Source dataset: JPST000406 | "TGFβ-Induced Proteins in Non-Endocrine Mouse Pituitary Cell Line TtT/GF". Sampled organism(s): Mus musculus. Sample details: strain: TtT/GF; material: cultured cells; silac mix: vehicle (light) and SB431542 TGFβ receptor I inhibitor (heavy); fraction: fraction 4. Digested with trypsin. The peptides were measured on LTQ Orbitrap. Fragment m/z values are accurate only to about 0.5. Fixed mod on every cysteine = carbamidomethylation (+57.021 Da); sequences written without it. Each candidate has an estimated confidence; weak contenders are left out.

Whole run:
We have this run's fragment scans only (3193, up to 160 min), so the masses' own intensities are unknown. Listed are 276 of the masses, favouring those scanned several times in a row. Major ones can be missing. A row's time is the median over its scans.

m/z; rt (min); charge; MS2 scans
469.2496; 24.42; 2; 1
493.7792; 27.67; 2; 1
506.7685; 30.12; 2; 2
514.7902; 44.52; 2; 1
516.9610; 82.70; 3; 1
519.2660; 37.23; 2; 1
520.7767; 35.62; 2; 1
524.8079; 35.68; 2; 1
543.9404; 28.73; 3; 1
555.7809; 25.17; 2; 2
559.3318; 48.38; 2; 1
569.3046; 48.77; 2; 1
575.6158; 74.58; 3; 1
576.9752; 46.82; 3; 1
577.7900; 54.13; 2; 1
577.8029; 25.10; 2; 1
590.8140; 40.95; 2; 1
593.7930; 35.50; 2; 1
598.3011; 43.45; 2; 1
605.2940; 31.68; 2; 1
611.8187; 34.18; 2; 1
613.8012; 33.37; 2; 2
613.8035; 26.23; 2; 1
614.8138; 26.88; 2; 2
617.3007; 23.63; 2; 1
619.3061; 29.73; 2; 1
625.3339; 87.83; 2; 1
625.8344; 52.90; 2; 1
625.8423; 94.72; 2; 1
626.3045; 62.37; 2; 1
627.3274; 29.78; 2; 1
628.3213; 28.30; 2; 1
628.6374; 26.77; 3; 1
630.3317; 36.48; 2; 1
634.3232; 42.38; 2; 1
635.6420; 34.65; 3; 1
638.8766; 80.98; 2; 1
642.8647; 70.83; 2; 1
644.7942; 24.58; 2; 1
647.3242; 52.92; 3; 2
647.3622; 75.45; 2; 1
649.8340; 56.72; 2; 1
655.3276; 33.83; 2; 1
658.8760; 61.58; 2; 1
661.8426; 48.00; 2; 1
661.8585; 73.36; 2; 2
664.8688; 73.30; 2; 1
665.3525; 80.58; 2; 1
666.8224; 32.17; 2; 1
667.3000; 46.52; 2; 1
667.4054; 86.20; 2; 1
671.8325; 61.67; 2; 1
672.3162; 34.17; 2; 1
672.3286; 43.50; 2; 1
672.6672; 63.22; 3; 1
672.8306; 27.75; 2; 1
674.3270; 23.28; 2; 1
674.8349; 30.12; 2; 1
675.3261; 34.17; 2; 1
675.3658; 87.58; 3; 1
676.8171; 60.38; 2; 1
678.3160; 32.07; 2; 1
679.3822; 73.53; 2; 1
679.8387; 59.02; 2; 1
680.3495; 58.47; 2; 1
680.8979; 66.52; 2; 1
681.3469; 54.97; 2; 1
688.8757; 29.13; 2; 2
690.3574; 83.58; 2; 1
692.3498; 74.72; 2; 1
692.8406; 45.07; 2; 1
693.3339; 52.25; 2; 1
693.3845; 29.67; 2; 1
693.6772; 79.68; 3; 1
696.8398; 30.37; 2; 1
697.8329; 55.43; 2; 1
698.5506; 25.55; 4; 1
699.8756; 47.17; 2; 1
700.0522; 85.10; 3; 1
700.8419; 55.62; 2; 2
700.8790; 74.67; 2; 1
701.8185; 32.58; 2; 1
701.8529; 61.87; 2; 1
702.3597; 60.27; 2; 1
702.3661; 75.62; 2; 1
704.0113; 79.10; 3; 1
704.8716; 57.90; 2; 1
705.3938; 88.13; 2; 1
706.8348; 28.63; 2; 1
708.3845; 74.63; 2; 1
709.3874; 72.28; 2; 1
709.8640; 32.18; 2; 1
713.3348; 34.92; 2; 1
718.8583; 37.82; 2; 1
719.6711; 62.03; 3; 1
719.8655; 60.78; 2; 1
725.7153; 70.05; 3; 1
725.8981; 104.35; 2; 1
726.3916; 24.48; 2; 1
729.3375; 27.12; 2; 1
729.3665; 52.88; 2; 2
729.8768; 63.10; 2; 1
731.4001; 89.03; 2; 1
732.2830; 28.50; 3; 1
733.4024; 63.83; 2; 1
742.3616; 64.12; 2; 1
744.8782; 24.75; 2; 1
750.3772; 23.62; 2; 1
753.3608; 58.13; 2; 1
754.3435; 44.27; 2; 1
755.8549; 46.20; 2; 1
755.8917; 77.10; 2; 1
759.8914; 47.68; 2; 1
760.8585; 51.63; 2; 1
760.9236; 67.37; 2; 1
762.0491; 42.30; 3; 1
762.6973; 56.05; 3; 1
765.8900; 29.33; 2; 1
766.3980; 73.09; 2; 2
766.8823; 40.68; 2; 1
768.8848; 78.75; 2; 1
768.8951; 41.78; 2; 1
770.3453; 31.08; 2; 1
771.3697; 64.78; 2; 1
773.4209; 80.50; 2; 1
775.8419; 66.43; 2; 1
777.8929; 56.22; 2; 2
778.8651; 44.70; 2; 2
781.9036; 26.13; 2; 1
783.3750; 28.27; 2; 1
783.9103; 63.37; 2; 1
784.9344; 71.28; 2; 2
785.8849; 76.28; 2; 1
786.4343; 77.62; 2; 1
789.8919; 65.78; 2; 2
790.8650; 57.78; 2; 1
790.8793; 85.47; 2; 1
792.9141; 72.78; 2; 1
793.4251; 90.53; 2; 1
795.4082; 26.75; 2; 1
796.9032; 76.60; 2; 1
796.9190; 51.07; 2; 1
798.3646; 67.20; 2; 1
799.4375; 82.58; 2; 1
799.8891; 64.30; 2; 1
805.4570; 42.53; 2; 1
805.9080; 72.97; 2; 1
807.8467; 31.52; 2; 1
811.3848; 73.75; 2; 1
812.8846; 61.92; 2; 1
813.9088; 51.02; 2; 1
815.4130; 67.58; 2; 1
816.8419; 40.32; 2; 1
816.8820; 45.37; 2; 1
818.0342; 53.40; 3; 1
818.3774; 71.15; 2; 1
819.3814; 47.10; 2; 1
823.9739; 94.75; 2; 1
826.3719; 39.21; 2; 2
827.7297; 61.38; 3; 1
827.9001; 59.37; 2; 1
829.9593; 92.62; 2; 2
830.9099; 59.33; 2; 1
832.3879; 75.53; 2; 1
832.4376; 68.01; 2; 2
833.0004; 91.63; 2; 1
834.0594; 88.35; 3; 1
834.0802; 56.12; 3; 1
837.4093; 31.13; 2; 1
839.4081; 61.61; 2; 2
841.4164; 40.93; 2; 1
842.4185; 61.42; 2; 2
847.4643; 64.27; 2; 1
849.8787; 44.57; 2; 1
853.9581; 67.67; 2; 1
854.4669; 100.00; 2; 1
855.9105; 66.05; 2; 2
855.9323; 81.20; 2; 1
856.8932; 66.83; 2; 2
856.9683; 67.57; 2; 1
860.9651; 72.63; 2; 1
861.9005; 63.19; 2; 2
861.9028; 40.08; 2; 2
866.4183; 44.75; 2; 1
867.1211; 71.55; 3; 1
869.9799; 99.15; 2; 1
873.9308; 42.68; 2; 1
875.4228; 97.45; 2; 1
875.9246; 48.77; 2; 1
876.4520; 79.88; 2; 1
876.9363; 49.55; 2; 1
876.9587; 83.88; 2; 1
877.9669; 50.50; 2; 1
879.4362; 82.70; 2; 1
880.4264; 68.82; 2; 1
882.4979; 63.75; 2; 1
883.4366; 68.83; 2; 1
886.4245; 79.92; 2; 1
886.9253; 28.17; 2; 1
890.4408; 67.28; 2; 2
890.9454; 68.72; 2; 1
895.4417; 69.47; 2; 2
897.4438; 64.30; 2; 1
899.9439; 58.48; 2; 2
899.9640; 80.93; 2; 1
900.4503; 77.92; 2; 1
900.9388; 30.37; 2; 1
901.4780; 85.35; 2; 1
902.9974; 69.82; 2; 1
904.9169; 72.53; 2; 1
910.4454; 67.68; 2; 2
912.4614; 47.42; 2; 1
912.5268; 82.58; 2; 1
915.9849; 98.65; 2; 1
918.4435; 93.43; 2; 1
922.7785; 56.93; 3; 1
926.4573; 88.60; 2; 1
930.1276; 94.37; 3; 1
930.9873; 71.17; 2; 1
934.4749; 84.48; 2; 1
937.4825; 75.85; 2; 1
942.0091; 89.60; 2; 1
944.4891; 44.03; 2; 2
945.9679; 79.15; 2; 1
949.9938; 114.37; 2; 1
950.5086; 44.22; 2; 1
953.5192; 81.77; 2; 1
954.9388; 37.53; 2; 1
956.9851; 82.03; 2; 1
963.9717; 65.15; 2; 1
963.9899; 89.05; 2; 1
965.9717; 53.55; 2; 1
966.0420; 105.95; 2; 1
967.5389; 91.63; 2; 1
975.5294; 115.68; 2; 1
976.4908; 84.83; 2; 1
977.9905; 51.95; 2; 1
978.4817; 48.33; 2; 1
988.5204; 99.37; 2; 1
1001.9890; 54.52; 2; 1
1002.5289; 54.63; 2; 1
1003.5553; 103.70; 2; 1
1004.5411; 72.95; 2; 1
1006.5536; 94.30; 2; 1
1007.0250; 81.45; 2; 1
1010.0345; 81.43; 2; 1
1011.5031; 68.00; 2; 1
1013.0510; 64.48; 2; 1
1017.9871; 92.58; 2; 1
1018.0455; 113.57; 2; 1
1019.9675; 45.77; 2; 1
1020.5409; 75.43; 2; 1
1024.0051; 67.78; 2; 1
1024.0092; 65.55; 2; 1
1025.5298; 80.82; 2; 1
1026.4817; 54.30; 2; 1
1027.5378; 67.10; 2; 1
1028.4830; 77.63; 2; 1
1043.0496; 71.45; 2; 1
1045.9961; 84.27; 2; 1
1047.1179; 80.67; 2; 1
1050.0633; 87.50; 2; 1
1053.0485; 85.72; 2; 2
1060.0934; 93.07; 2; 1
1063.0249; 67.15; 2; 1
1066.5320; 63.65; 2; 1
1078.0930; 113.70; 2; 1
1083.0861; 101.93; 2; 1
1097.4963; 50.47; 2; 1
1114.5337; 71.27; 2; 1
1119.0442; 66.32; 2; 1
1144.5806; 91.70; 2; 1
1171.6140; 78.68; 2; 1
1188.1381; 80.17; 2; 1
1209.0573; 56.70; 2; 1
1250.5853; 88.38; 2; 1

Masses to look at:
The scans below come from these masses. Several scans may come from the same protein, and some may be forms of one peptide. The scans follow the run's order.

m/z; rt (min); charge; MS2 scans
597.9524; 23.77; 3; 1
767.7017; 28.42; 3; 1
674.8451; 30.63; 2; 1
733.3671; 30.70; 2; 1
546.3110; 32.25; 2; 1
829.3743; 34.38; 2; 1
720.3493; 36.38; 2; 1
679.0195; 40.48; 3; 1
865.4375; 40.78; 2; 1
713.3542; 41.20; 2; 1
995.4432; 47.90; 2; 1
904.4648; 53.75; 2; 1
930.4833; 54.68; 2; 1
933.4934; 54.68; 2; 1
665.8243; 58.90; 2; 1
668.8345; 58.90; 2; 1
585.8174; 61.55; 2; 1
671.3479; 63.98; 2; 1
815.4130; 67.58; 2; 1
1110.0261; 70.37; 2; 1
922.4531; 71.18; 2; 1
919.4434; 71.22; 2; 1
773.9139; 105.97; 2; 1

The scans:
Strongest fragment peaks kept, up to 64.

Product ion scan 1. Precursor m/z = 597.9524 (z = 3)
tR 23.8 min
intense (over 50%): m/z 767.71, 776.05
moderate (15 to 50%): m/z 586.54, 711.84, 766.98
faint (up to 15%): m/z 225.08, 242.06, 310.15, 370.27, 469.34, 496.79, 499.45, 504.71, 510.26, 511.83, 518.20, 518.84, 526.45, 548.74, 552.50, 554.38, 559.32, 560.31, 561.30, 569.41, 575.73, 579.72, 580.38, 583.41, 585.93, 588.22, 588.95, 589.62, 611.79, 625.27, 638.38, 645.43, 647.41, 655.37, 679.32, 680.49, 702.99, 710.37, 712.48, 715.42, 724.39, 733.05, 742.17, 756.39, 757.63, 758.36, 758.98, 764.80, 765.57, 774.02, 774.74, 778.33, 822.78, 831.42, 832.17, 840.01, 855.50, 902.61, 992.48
Peak assignments: 242.06 [b2], 310.15 [y2], 496.79 [y8 2+], 499.45 [b4], 518.84 [b9 2+], 526.45 [y4], 611.79 [y10 2+], 647.41 [y11 2+], 655.37 [y5], 711.84 [y12 2+], 742.17 [b13 2+], 756.39 [y6], 766.98 [y13-H2O 2+], 776.05 [y13 2+], 840.01 [y14 2+], 855.50 [y7]
Best candidate: LQQEATEHVTESEER[+6.0201] - very strong
Protein: EMILIN-1 (Emilin1, Q99K41)

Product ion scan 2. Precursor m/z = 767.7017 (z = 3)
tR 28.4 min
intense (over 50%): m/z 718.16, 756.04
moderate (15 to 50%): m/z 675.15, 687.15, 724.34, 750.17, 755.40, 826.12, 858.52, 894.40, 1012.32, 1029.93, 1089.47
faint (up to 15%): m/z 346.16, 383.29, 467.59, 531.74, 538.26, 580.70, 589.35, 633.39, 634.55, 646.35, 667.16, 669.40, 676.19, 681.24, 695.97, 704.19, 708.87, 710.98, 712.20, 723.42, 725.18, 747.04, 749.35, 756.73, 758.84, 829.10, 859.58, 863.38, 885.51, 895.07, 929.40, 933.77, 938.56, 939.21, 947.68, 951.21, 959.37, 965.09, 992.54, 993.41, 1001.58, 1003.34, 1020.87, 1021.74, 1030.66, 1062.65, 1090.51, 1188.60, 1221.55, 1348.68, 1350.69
Peak assignments: 383.29 [b4-H2O], 633.39 [b6-H2O], 646.35 [y11 2+], 687.15 [y18 3+], 710.98 [y12 2+], 718.16 [b19-H2O 3+], 724.34 [b19 3+ or a7], 826.12 [y14 2+], 858.52 [y7-H2O], 859.58 [y7-H2O 13C], 863.38 [b8-H2O], 894.40 [y15 2+], 951.21 [y16 2+], 992.54 [b9-H2O or y17-H2O 2+], 1001.58 [y17 2+], 1029.93 [y18 2+], 1062.65 [y9], 1221.55 [b11-H2O]
Best candidate: ELGTLHTEETQEGSQK[+6.0201]HEEL - very strong
Protein: UDP-glucose:glycoprotein glucosyltransferase 1 (Uggt1, Q6P5E4)

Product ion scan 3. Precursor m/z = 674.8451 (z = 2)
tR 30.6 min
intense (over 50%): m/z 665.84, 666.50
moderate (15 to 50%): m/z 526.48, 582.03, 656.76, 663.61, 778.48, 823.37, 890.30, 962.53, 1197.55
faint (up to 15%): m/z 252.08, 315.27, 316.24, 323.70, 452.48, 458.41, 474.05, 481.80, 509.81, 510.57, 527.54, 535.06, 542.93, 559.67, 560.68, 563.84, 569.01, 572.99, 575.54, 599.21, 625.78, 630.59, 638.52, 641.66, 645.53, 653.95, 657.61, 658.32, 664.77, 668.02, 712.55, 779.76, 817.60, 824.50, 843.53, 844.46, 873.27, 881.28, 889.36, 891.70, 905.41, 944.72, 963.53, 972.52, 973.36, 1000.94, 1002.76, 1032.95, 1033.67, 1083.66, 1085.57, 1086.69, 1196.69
Peak assignments: 316.24 [b3], 458.41 [b5], 526.48 [y4], 527.54 [y4 13C], 572.99 [y10-H2O 2+], 582.03 [y10 2+], 645.53 [y5-H2O], 663.61 [y5], 665.84 [prec-H2O 2+], 778.48 [y6], 823.37 [b8], 824.50 [b8 13C], 891.70 [y7], 944.72 [y8-H2O], 962.53 [y8], 963.53 [y8 13C], 1033.67 [y9], 1083.66 [b10], 1196.69 [b11]
Best candidate: ADEAALDHPYLK[+6.0201] - very strong
Protein: COMM domain-containing protein 3 (Commd3, Q63829)

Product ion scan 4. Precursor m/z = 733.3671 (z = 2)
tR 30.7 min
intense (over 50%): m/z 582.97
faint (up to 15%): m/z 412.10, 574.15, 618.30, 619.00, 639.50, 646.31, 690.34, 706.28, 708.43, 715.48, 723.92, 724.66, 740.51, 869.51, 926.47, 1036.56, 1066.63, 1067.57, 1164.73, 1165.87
Peak assignments: 574.15 [y11-H2O 2+], 582.97 [y11 2+], 618.30 [y12 2+], 639.50 [y6], 708.43 [b7-H2O], 724.66 [prec-H2O 2+], 740.51 [y7], 869.51 [y8], 1036.56 [b10-H2O], 1067.57 [y10], 1164.73 [y11], 1165.87 [y11 13C]
Best candidate: ETAPPTETNLGMAK[+6.0201] - very strong
Protein: Microtubule-associated protein 4 (Map4, P27546)

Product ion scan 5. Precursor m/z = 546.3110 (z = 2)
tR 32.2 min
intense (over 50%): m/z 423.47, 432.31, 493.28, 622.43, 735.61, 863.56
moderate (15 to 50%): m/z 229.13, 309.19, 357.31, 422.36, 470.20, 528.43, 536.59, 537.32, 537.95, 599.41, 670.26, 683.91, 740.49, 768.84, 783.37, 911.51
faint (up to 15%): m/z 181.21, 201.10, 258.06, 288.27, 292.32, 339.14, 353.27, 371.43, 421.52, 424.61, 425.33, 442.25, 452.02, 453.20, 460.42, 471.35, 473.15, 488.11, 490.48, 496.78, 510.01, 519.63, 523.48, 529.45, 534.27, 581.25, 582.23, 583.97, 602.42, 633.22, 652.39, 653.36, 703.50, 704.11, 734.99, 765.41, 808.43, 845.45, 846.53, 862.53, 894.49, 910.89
Peak assignments: 181.21 [y1], 201.10 [a2], 229.13 [b2], 309.19 [y2], 339.14 [b3-H2O], 357.31 [b3], 422.36 [y3], 432.31 [y7 2+], 442.25 [a4], 470.20 [b4], 471.35 [b4 13C], 493.28 [y4], 537.32 [prec-H2O 2+], 581.25 [b5-H2O], 582.23 [b5-NH3], 599.41 [b5], 622.43 [y5], 652.39 [b6-H2O], 670.26 [b6], 735.61 [y6], 765.41 [b7-H2O], 783.37 [b7], 845.45 [y7-H2O], 863.56 [y7], 894.49 [b8-NH3], 911.51 [b8]
Best candidate: VEQLEALQR[+6.0201] - very strong
Protein: Aldehyde dehydrogenase, dimeric NADP-preferring (Aldh3a1, P47739)

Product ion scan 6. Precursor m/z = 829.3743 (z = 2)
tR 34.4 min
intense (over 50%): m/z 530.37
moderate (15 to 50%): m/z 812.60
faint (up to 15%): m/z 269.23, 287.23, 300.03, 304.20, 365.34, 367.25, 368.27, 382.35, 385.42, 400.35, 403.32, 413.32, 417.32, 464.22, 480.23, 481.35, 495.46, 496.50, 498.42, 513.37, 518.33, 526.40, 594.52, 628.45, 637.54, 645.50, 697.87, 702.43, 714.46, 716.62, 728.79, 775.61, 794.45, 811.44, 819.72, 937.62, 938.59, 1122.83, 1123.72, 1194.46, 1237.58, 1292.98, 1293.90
Peak assignments: 365.34 [b3], 385.42 [y3-H2O], 938.59 [y8], 1123.72 [y10], 1194.46 [y11]
Best candidate: NSYVAGQYDDAASYK[+6.0201] - strong
Protein: Glucose-6-phosphate 1-dehydrogenase X (G6pdx, Q00612)

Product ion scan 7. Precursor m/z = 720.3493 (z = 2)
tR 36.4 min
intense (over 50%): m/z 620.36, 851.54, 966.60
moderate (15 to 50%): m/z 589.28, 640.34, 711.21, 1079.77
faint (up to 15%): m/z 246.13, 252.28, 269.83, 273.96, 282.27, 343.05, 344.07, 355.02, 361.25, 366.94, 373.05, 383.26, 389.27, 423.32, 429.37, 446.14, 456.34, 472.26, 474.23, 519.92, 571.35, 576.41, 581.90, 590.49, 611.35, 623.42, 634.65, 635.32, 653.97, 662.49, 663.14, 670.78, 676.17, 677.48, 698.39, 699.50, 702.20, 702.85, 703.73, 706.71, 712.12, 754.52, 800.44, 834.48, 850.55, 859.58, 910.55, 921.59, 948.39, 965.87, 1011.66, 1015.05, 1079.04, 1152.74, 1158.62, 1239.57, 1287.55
Peak assignments: 282.27 [y2], 343.05 [b3-H2O], 361.25 [b3], 429.37 [y3], 456.34 [b4-H2O], 474.23 [b4], 571.35 [b5-H2O], 589.28 [b5], 620.36 [y10 2+], 623.42 [y5-NH3], 640.34 [y5], 670.78 [y11 2+], 711.21 [prec-H2O 2+], 754.52 [y6], 800.44 [b7], 851.54 [y7], 948.39 [y8-H2O], 966.60 [y8], 1011.66 [b9], 1079.77 [y9], 1158.62 [b10], 1239.57 [y10], 1287.55 [b11]
Best candidate: VTCIDPNPNFEK[+6.0201] - very strong
Protein: Methyltransferase hypoxia inducible domain containing 1 (Methig1, Q76I26)

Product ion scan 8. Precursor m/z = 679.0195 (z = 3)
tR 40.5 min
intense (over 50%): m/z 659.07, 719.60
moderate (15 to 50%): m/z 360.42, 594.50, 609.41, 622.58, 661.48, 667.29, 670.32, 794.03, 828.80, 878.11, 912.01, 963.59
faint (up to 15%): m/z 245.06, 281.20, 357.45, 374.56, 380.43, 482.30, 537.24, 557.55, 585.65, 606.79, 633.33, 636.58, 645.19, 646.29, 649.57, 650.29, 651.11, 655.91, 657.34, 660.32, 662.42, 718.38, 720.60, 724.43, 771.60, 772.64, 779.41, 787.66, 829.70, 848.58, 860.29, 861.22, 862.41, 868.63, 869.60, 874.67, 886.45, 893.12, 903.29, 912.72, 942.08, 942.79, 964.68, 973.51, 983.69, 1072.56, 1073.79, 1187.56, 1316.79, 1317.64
Peak assignments: 281.20 [y2], 360.42 [y6 2+], 380.43 [y3], 482.30 [y8 2+], 537.24 [b10 2+], 594.50 [b11 2+], 622.58 [y5], 659.07 [b12 2+], 719.60 [y6], 720.60 [y6 13C], 771.60 [b7], 794.03 [y14 2+], 828.80 [b15 2+], 848.58 [y7], 868.63 [b8-H2O], 878.11 [b16 2+], 912.01 [y16 2+], 942.08 [b17 2+], 963.59 [y8], 964.68 [y8 13C], 1072.56 [b10], 1187.56 [b11], 1316.79 [b12], 1317.64 [b12 13C]
Best candidate: VLVHPPQDGEDEPELVQK[+6.0201] - very strong
Protein: ATP-dependent Clp protease proteolytic subunit, mitochondrial (Clpp, O88696)

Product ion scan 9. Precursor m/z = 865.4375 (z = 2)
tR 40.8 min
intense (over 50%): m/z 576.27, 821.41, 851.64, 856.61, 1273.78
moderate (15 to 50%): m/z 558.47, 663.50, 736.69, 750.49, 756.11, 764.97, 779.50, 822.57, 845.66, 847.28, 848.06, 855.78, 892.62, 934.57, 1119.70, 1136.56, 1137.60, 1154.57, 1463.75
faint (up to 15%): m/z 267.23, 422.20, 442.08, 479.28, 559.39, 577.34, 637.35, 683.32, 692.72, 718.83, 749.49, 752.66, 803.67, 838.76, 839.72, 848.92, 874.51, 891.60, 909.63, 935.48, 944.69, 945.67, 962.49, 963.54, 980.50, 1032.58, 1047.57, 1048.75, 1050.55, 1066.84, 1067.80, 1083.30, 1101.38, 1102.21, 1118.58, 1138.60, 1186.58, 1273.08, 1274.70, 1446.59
Peak assignments: 267.23 [y2], 479.28 [y4], 558.47 [y5-H2O], 576.27 [y5], 577.34 [y5 13C], 637.35 [y12 2+], 663.50 [y6], 683.32 [b7], 736.69 [y14 2+], 750.49 [y7], 756.11 [y15-H2O 2+], 764.97 [y15 2+], 779.50 [b8-NH3], 821.41 [y8], 822.57 [y8 13C], 856.61 [prec-H2O 2+], 891.60 [b9-H2O], 892.62 [b9-NH3], 909.63 [b9], 934.57 [y9], 935.48 [y9 13C], 962.49 [b10-H2O], 980.50 [b10], 1047.57 [y10], 1048.75 [y10 13C], 1050.55 [b11-NH3], 1067.80 [b11], 1136.56 [b12-H2O], 1154.57 [b12], 1273.78 [y12], 1274.70 [y12 13C], 1446.59 [b15-NH3], 1463.75 [b15]
Best candidate: SNGPTPELLASSPPDNK[+6.0201] - very strong
Protein: FERM, ARHGEF and pleckstrin domain-containing protein 1 (Farp1, F8VPU2)

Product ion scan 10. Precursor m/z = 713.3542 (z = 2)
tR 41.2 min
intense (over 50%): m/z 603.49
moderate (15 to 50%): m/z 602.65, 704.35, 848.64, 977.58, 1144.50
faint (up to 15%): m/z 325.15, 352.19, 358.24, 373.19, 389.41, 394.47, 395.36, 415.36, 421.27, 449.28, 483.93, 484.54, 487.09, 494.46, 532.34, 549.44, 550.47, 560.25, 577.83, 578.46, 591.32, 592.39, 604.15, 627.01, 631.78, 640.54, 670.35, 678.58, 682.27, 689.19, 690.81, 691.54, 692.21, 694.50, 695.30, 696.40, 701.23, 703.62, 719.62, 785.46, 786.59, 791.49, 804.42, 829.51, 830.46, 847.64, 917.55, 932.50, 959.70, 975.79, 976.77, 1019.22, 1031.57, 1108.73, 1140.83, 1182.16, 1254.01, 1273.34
Peak assignments: 395.36 [y3], 421.27 [a4], 449.28 [b4], 494.46 [y4], 550.47 [a5], 560.25 [b5-H2O], 578.46 [b5], 603.49 [y10 2+], 704.35 [prec-H2O 2+], 719.62 [y6], 804.42 [b7], 848.64 [y7], 932.50 [b8], 959.70 [y8-H2O], 977.58 [y8], 1031.57 [b9], 1108.73 [y9], 1144.50 [b10]
Best candidate: YGPMEEPQVIEK[+6.0201] - very strong
Protein: Phospholipid hydroperoxide glutathione peroxidase GPX4 (Gpx4, O70325)

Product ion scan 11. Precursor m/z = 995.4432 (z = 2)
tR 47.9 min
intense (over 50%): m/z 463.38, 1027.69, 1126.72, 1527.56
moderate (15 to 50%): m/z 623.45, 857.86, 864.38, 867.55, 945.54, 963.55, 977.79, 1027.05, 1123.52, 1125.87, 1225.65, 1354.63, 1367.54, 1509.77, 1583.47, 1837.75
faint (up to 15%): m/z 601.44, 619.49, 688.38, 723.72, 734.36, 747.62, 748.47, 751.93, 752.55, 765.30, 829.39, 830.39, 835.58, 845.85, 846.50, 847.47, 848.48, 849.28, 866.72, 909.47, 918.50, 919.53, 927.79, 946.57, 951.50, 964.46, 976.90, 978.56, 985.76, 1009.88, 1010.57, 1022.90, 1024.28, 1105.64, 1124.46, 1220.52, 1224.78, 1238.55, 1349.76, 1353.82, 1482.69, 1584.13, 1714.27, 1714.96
Peak assignments: 463.38 [y4], 619.49 [b5-NH3], 623.45 [y5], 734.36 [y6-H2O], 752.55 [y6], 765.30 [b6], 846.50 [b7-H2O], 857.86 [y14 2+], 864.38 [b7], 867.55 [y7], 945.54 [b8-H2O], 963.55 [b8], 964.46 [b8 13C], 1010.57 [y8-NH3], 1027.69 [y8], 1105.64 [b9-H2O], 1123.52 [b9], 1124.46 [b9 13C], 1126.72 [y9], 1220.52 [b10-H2O], 1225.65 [y10], 1238.55 [b10], 1349.76 [b11-H2O], 1354.63 [y11], 1367.54 [b11], 1482.69 [y12], 1509.77 [b12-H2O], 1527.56 [b12], 1714.96 [y14], 1837.75 [b15]
Best candidate: FQMTQEVVCDECPNVK[+6.0201] - very strong
Protein: DnaJ homolog subfamily B member 11 (Dnajb11, Q99KV1)

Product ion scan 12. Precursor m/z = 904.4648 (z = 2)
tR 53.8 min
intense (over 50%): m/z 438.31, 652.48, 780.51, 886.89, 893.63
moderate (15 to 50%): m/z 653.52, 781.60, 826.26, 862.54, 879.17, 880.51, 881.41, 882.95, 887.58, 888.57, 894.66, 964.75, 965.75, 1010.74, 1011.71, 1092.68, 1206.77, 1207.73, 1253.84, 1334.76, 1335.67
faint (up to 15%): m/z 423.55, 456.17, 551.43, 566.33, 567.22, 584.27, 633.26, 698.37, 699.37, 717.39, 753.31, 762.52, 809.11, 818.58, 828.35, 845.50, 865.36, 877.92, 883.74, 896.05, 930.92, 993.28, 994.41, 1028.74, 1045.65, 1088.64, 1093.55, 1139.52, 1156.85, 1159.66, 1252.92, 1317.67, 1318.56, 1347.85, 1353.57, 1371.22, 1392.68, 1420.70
Peak assignments: 438.31 [y3], 551.43 [y4], 584.27 [b6-H2O], 652.48 [y5], 653.52 [y5 13C], 698.37 [b7-H2O], 762.52 [y6-H2O], 780.51 [y6], 781.60 [y6 13C], 893.63 [y7], 894.66 [y7 13C], 964.75 [y8], 1028.74 [b10], 1092.68 [y9], 1093.55 [y9 13C], 1206.77 [y10], 1207.73 [y10 13C], 1334.76 [y11], 1335.67 [y11 13C]
Best candidate: EGSSLQNQALQTLQER[+6.0201] - very strong
Protein: Golgin subfamily A member 5 (Golga5, Q9QYE6)

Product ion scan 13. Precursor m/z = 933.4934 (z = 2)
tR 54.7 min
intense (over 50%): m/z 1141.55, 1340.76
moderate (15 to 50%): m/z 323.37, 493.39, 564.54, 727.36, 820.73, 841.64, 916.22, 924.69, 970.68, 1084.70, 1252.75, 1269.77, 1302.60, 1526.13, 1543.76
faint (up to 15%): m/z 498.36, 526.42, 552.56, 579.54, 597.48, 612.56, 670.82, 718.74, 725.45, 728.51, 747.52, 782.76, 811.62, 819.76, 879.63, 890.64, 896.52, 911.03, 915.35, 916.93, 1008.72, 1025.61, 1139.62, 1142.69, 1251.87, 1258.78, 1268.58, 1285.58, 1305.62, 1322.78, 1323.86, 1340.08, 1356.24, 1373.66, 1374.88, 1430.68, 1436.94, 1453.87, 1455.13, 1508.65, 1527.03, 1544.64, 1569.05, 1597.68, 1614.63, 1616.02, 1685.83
Peak assignments: 323.37 [y3], 493.39 [y5], 498.36 [a5], 526.42 [b5], 564.54 [y6], 579.54 [b6-H2O], 597.48 [b6], 725.45 [b7], 727.36 [y7 or y14 2+], 811.62 [y16-H2O 2+], 820.73 [y16 2+], 841.64 [y8], 879.63 [b9-NH3], 896.52 [b9], 924.69 [prec-H2O 2+], 970.68 [y9], 1008.72 [b10-NH3], 1025.61 [b10], 1084.70 [y10], 1139.62 [b11], 1141.55 [y11], 1142.69 [y11 13C], 1252.75 [y12-NH3], 1269.77 [y12], 1285.58 [b12-NH3], 1302.60 [b12], 1322.78 [y13-H2O], 1323.86 [y13-NH3], 1340.76 [y13], 1373.66 [b13], 1430.68 [b14], 1436.94 [y14-NH3], 1453.87 [y14], 1543.76 [b15], 1544.64 [b15 13C], 1685.83 [b17]
Best candidate: LLGEIAQGNENYAGIAAR[+6.0201] - very strong
Protein: Talin-1 (Tln1, P26039)

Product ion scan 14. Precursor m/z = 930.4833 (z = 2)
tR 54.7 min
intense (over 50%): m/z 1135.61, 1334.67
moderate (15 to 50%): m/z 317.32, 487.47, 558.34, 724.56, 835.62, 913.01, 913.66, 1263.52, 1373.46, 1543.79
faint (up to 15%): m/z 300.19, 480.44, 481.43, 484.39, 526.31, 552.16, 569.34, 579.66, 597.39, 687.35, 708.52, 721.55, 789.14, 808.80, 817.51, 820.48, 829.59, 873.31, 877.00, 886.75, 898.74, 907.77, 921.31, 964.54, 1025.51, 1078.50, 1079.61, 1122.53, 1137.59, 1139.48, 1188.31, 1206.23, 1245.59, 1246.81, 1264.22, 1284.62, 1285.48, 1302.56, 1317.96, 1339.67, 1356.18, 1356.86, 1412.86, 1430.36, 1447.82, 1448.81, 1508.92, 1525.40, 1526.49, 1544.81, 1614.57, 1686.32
Compared with scan 13, this peptide measures about 6.02 Da lighter. Shared peaks include scan 13's b5, b6, b10, b11, b12, b13 and b15. Moved by the same mass: scan 13's y3 to 317.32, y5 to 487.47, y6 to 558.34, y8 to 835.62, y9 to 964.54.
Peak assignments: 300.19 [y3-NH3], 317.32 [y3], 487.47 [y5], 526.31 [b5], 558.34 [y6], 569.34 [a6], 597.39 [b6], 708.52 [b7-NH3], 721.55 [y7], 724.56 [y14 2+], 789.14 [y15 2+], 817.51 [y8-H2O or y16 2+], 835.62 [y8], 964.54 [y9], 1025.51 [b10], 1078.50 [y10], 1079.61 [y10 13C], 1122.53 [b11-NH3], 1135.61 [y11], 1139.48 [b11], 1245.59 [y12-H2O], 1263.52 [y12], 1284.62 [b12-H2O], 1285.48 [b12-H2O 13C], 1302.56 [b12], 1334.67 [y13], 1356.86 [b13-NH3], 1373.46 [b13], 1412.86 [b14-H2O], 1447.82 [y14], 1448.81 [y14 13C], 1543.79 [b15], 1544.81 [b15 13C]
Best candidate: LLGEIAQGNENYAGIAAR - very strong
Protein: Talin-1 (Tln1, P26039)

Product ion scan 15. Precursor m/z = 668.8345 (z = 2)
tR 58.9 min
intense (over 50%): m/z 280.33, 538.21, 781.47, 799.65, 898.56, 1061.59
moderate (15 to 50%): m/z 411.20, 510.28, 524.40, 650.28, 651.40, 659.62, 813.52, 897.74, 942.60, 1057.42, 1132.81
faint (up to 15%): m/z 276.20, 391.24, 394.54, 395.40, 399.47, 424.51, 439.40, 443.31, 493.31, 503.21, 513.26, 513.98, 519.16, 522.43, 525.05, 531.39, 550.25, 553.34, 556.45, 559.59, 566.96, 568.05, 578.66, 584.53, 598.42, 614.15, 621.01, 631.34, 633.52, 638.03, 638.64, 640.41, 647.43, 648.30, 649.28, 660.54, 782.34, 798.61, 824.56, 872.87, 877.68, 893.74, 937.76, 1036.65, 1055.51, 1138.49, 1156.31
Peak assignments: 276.20 [b3], 280.33 [y2], 395.40 [y3], 411.20 [a4], 439.40 [b4], 524.40 [y4], 531.39 [y8 2+], 538.21 [b5], 566.96 [y9 2+], 640.41 [y10 2+], 649.28 [b6-NH3], 659.62 [prec-H2O 2+], 799.65 [y6], 813.52 [b7], 898.56 [y7], 942.60 [b8], 1057.42 [b9], 1061.59 [y8], 1132.81 [y9], 1138.49 [b10-H2O]
Best candidate: GFAYVQFEDVR[+6.0201] - very strong
Protein: Serine/arginine-rich splicing factor 10 (Srsf10, Q9R0U0)

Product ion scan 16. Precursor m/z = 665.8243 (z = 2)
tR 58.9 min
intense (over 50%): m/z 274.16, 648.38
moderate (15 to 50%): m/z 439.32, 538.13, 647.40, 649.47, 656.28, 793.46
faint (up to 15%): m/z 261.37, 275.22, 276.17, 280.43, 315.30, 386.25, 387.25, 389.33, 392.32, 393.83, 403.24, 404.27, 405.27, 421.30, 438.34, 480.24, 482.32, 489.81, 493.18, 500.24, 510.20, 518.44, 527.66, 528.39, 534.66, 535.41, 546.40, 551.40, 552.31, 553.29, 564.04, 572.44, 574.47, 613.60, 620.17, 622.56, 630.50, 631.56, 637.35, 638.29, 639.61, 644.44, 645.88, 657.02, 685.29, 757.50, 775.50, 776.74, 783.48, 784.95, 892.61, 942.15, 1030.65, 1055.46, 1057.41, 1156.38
Against scan 15, this peptide measures about 6.02 Da lighter. Recurring here: that scan's b4, b5 and b9. Moved by the same mass: scan 15's y2 to 274.16, y3 to 389.33, y4 to 518.44, y6 to 793.46, y7 to 892.61.
Peak assignments: 274.16 [y2], 389.33 [y3], 421.30 [b4-H2O], 439.32 [b4], 500.24 [y4-H2O], 518.44 [y4], 528.39 [y8 2+], 538.13 [b5], 564.04 [y9 2+], 637.35 [y10 2+], 638.29 [a6], 647.40 [y5-H2O], 648.38 [b6-H2O or y5-NH3], 657.02 [prec-H2O 2+], 775.50 [y6-H2O], 793.46 [y6], 892.61 [y7], 1055.46 [y8], 1057.41 [b9]
Best candidate: GFAYVQFEDVR - very strong
Protein: Serine/arginine-rich splicing factor 10 (Srsf10, Q9R0U0)

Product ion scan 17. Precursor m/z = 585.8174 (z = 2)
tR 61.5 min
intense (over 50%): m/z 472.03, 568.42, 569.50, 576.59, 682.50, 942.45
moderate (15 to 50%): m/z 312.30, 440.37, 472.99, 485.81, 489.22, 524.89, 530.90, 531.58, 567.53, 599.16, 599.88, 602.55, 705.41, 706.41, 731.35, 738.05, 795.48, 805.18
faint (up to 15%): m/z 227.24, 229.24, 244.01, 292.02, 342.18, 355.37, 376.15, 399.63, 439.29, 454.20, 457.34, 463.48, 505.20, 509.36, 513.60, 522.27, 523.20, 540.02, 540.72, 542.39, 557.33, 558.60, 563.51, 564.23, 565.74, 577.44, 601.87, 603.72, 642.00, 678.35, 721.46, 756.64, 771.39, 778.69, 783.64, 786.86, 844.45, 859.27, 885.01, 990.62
Peak assignments: 229.24 [b2], 312.30 [y2], 342.18 [y5 2+], 376.15 [b3], 440.37 [y3], 472.03 [y7 2+], 489.22 [b4], 569.50 [y4], 576.59 [prec-H2O 2+], 602.55 [b5], 603.72 [b5 13C], 682.50 [y5], 731.35 [b6], 795.48 [y6], 942.45 [y7], 990.62 [b8]
Best candidate: VEFILEQMR[+6.0201] - very strong
Protein: 26S proteasome non-ATPase regulatory subunit 12 (Psmd12, Q9D8W5)

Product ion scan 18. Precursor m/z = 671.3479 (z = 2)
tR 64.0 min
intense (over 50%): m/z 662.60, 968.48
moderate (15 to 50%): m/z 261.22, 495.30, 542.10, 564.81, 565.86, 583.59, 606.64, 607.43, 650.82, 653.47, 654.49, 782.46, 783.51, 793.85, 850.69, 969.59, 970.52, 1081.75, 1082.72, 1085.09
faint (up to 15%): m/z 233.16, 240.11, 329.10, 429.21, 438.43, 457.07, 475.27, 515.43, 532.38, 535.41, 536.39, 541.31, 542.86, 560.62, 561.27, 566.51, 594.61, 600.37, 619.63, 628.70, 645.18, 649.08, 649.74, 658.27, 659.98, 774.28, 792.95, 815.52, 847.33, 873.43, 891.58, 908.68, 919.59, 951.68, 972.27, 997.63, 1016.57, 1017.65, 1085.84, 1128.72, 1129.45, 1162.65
Peak assignments: 233.16 [a2], 261.22 [b2], 438.43 [y3], 495.30 [y4], 532.38 [a4], 541.31 [y9 2+], 662.60 [prec-H2O 2+], 782.46 [y7], 783.51 [y7 13C], 968.48 [y8], 969.59 [y8 13C]
Best candidate: FLIWDTAGQER[+6.0201] - very strong
Protein: Ras-related protein Rab-31 (Rab31, Q921E2) (or a close relative)

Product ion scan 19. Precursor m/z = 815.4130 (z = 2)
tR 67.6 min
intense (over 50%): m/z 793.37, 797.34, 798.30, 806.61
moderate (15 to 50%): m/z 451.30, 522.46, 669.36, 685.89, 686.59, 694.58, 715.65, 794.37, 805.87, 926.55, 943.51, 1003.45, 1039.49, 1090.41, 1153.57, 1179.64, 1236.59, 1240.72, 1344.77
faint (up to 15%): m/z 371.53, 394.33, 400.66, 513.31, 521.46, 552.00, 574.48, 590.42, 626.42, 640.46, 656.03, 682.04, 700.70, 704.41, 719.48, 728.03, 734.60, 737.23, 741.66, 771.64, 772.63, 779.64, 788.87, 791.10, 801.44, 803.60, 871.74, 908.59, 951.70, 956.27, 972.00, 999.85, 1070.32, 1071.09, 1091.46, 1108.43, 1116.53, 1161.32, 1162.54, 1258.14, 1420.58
Peak assignments: 394.33 [y4], 451.30 [y5], 522.46 [y6], 669.36 [y7], 694.58 [y13 2+], 704.41 [b6], 806.61 [prec-H2O 2+], 926.55 [y9], 943.51 [b8-H2O], 1039.49 [y10], 1090.41 [b9-H2O], 1091.46 [b9-H2O 13C], 1108.43 [b9], 1153.57 [y11], 1179.64 [b10], 1236.59 [b11], 1240.72 [y12], 1420.58 [b13]
Best candidate: ELFSNLQEFAGPSGK[+6.0201] - very strong
Protein: Methyltransferase hypoxia inducible domain containing 1 (Methig1, Q76I26)

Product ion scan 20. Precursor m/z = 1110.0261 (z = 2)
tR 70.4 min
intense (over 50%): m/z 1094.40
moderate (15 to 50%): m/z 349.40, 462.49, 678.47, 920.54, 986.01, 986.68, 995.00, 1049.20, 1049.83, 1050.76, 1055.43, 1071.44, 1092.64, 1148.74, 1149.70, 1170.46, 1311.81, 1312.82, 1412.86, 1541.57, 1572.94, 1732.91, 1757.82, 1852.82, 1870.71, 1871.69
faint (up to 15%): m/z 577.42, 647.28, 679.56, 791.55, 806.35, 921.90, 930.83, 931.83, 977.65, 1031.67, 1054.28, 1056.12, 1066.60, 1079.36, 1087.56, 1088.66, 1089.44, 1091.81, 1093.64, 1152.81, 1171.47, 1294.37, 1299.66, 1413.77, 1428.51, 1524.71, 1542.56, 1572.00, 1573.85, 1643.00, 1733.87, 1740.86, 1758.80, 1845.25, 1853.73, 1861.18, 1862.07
Peak assignments: 349.40 [y3], 462.49 [y4], 577.42 [y5], 647.28 [b5], 678.47 [y6], 679.56 [y6 13C], 791.55 [y7], 920.54 [y8], 986.01 [y16-H2O 2+], 995.00 [y16 2+], 1031.67 [y9-H2O], 1049.83 [y9], 1050.76 [y9 13C], 1054.28 [b8-NH3], 1071.44 [b8], 1148.74 [y10], 1149.70 [y10 13C], 1170.46 [b9], 1171.47 [b9 13C], 1299.66 [b10], 1311.81 [y11], 1312.82 [y11 13C], 1412.86 [y12], 1413.77 [y12 13C], 1428.51 [b11], 1524.71 [b12-NH3], 1541.57 [b12], 1542.56 [b12 13C], 1572.94 [y13], 1573.85 [y13 13C], 1643.00 [b13], 1732.91 [y14], 1733.87 [y14 13C], 1740.86 [b14-NH3], 1757.82 [b14], 1758.80 [b14 13C], 1852.82 [b15-H2O], 1853.73 [b15-H2O 13C], 1861.18 [y15], 1870.71 [b15], 1871.69 [b15 13C]
Best candidate: MVQQCCTYVEEITDLPVK[+6.0201] - very strong
Protein: 26S proteasome non-ATPase regulatory subunit 12 (Psmd12, Q9D8W5)

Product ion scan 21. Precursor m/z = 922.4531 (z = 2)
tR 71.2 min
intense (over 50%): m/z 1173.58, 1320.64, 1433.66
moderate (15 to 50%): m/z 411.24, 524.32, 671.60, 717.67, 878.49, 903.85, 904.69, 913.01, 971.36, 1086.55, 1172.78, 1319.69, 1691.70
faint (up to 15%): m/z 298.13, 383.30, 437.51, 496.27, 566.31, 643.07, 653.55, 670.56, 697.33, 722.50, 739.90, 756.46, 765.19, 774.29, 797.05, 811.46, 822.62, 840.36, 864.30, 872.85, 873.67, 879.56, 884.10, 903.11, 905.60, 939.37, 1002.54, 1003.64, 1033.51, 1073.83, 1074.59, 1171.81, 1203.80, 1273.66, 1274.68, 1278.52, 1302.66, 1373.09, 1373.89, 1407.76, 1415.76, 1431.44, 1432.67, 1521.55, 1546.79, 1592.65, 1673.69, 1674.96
Peak assignments: 298.13 [b3], 383.30 [a4], 411.24 [b4], 437.51 [y4], 496.27 [a5], 524.32 [b5], 566.31 [y5], 653.55 [b6-H2O], 671.60 [b6], 697.33 [y6], 717.67 [y12 2+], 811.46 [y7], 873.67 [b8], 971.36 [y8], 1033.51 [b9], 1086.55 [y9], 1173.58 [y10], 1278.52 [b11], 1302.66 [y11-H2O], 1320.64 [y11], 1407.76 [b12], 1415.76 [y12-H2O], 1433.66 [y12], 1521.55 [b13], 1546.79 [y13], 1592.65 [b14], 1673.69 [b15-H2O], 1691.70 [b15]
Best candidate: SPLIIFSDCNMENAVK[+6.0201] - very strong
Protein: 4-trimethylaminobutyraldehyde dehydrogenase (Aldh9a1, Q9JLJ2)

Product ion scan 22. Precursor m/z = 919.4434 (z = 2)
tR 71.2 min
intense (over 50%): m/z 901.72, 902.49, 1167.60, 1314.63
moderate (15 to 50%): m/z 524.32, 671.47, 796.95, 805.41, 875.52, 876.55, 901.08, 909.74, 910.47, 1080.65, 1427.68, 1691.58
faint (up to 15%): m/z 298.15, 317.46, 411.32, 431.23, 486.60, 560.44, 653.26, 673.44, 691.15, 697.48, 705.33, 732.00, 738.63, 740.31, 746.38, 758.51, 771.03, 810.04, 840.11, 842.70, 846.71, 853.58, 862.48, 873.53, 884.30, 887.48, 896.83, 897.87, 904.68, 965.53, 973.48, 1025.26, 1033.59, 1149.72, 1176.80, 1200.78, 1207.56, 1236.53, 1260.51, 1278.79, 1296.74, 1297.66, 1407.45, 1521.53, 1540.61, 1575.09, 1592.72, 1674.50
Compared with scan 21, the neutral mass is about 6.02 Da lighter. The peaks in common include scan 21's b6, b8, b9, b11, b12, b13, b14 and b15. Shifted by that mass: that scan's y4 to 431.23, y5 to 560.44, y7 to 805.41, y8 to 965.53, y9 to 1080.65.
Peak assignments: 298.15 [b3], 317.46 [y3], 411.32 [b4], 431.23 [y4], 524.32 [b5], 560.44 [y5], 653.26 [b6-H2O], 671.47 [b6], 673.44 [y6-H2O], 740.31 [b7-H2O], 758.51 [b7], 771.03 [y13 2+], 805.41 [y7], 873.53 [b8], 910.47 [prec-H2O 2+], 965.53 [y8], 1033.59 [b9], 1080.65 [y9], 1167.60 [y10], 1260.51 [b11-H2O], 1278.79 [b11], 1296.74 [y11-H2O], 1297.66 [y11-NH3], 1314.63 [y11], 1407.45 [b12], 1427.68 [y12], 1521.53 [b13], 1540.61 [y13], 1592.72 [b14], 1691.58 [b15]
Best candidate: SPLIIFSDCNMENAVK - very strong
Protein: 4-trimethylaminobutyraldehyde dehydrogenase (Aldh9a1, Q9JLJ2)

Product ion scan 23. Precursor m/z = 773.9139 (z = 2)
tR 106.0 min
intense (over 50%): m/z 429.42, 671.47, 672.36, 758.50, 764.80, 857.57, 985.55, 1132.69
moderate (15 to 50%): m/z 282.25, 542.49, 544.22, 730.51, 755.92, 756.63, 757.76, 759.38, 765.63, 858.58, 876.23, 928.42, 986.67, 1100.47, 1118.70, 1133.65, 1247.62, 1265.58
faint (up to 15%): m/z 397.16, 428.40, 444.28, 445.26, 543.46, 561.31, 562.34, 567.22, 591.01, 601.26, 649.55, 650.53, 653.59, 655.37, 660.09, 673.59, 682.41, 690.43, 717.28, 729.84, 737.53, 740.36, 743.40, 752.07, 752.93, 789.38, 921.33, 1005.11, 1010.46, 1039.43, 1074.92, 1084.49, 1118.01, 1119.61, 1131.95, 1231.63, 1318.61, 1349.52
Peak assignments: 282.25 [y2], 397.16 [b4-H2O], 429.42 [y3], 542.49 [y4], 543.46 [y4 13C], 544.22 [b5-H2O], 567.22 [y10 2+], 601.26 [b6-H2O], 660.09 [y12 2+], 671.47 [y5], 672.36 [b7-H2O], 690.43 [b7], 758.50 [y6], 759.38 [y6 13C], 764.80 [prec-H2O 2+], 789.38 [b8], 857.57 [y7], 928.42 [y8], 985.55 [y9], 986.67 [y9 13C], 1118.70 [b11], 1119.61 [b11 13C], 1132.69 [y10], 1133.65 [y10 13C], 1231.63 [y11], 1247.62 [b12-H2O], 1265.58 [b12], 1318.61 [y12]
Best candidate: EVSVFGAVSELFTR[+6.0201] - very strong
Protein: Hydroxymethylglutaryl-CoA lyase, mitochondrial (Hmgcl, P38060)

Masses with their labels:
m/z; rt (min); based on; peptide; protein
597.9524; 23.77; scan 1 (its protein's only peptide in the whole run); LQQEATEHVTESEER[+6.0201]; Emilin1 (rests on one peptide)
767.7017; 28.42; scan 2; ELGTLHTEETQEGSQK[+6.0201]HEEL; Uggt1
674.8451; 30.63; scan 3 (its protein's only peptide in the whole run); ADEAALDHPYLK[+6.0201]; Commd3 (rests on one peptide)
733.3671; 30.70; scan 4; ETAPPTETNLGMAK[+6.0201]; Map4
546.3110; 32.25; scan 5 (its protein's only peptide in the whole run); VEQLEALQR[+6.0201]; Aldh3a1 (rests on one peptide)
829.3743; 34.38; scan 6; NSYVAGQYDDAASYK[+6.0201]; G6pdx
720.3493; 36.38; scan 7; VTCIDPNPNFEK[+6.0201]; Methig1
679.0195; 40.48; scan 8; VLVHPPQDGEDEPELVQK[+6.0201]; Clpp
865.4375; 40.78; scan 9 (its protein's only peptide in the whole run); SNGPTPELLASSPPDNK[+6.0201]; Farp1 (rests on one peptide)
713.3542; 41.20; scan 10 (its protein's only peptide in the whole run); YGPMEEPQVIEK[+6.0201]; Gpx4 (rests on one peptide)
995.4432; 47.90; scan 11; FQMTQEVVCDECPNVK[+6.0201]; Dnajb11
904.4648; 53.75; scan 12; EGSSLQNQALQTLQER[+6.0201]; Golga5
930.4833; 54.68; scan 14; LLGEIAQGNENYAGIAAR; Tln1
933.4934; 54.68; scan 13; LLGEIAQGNENYAGIAAR[+6.0201]; Tln1
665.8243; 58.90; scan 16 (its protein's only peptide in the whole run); GFAYVQFEDVR; Srsf10 (rests on one peptide)
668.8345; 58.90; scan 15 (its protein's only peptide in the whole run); GFAYVQFEDVR[+6.0201]; Srsf10 (rests on one peptide)
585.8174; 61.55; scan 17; VEFILEQMR[+6.0201]; Psmd12
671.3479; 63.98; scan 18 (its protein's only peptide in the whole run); FLIWDTAGQER[+6.0201]; Rab31 (or a close relative) (rests on one peptide)
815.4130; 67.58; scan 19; ELFSNLQEFAGPSGK[+6.0201]; Methig1
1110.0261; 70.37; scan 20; MVQQCCTYVEEITDLPVK[+6.0201]; Psmd12
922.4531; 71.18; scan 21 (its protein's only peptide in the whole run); SPLIIFSDCNMENAVK[+6.0201]; Aldh9a1 (rests on one peptide)
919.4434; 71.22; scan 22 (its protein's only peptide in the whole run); SPLIIFSDCNMENAVK; Aldh9a1 (rests on one peptide)
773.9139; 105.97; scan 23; EVSVFGAVSELFTR[+6.0201]; Hmgcl

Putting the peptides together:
- Scans 7 and 19: 2 peptides of Methyltransferase hypoxia inducible domain containing 1 (Methig1, Q76I26). These scans cover residues 57-71 and 94-105 of its 264 residues.
- Scans 17 and 20: 2 peptides of 26S proteasome non-ATPase regulatory subunit 12 (Psmd12, Q9D8W5). These scans cover residues 104-121 and 183-191 of its 456 residues.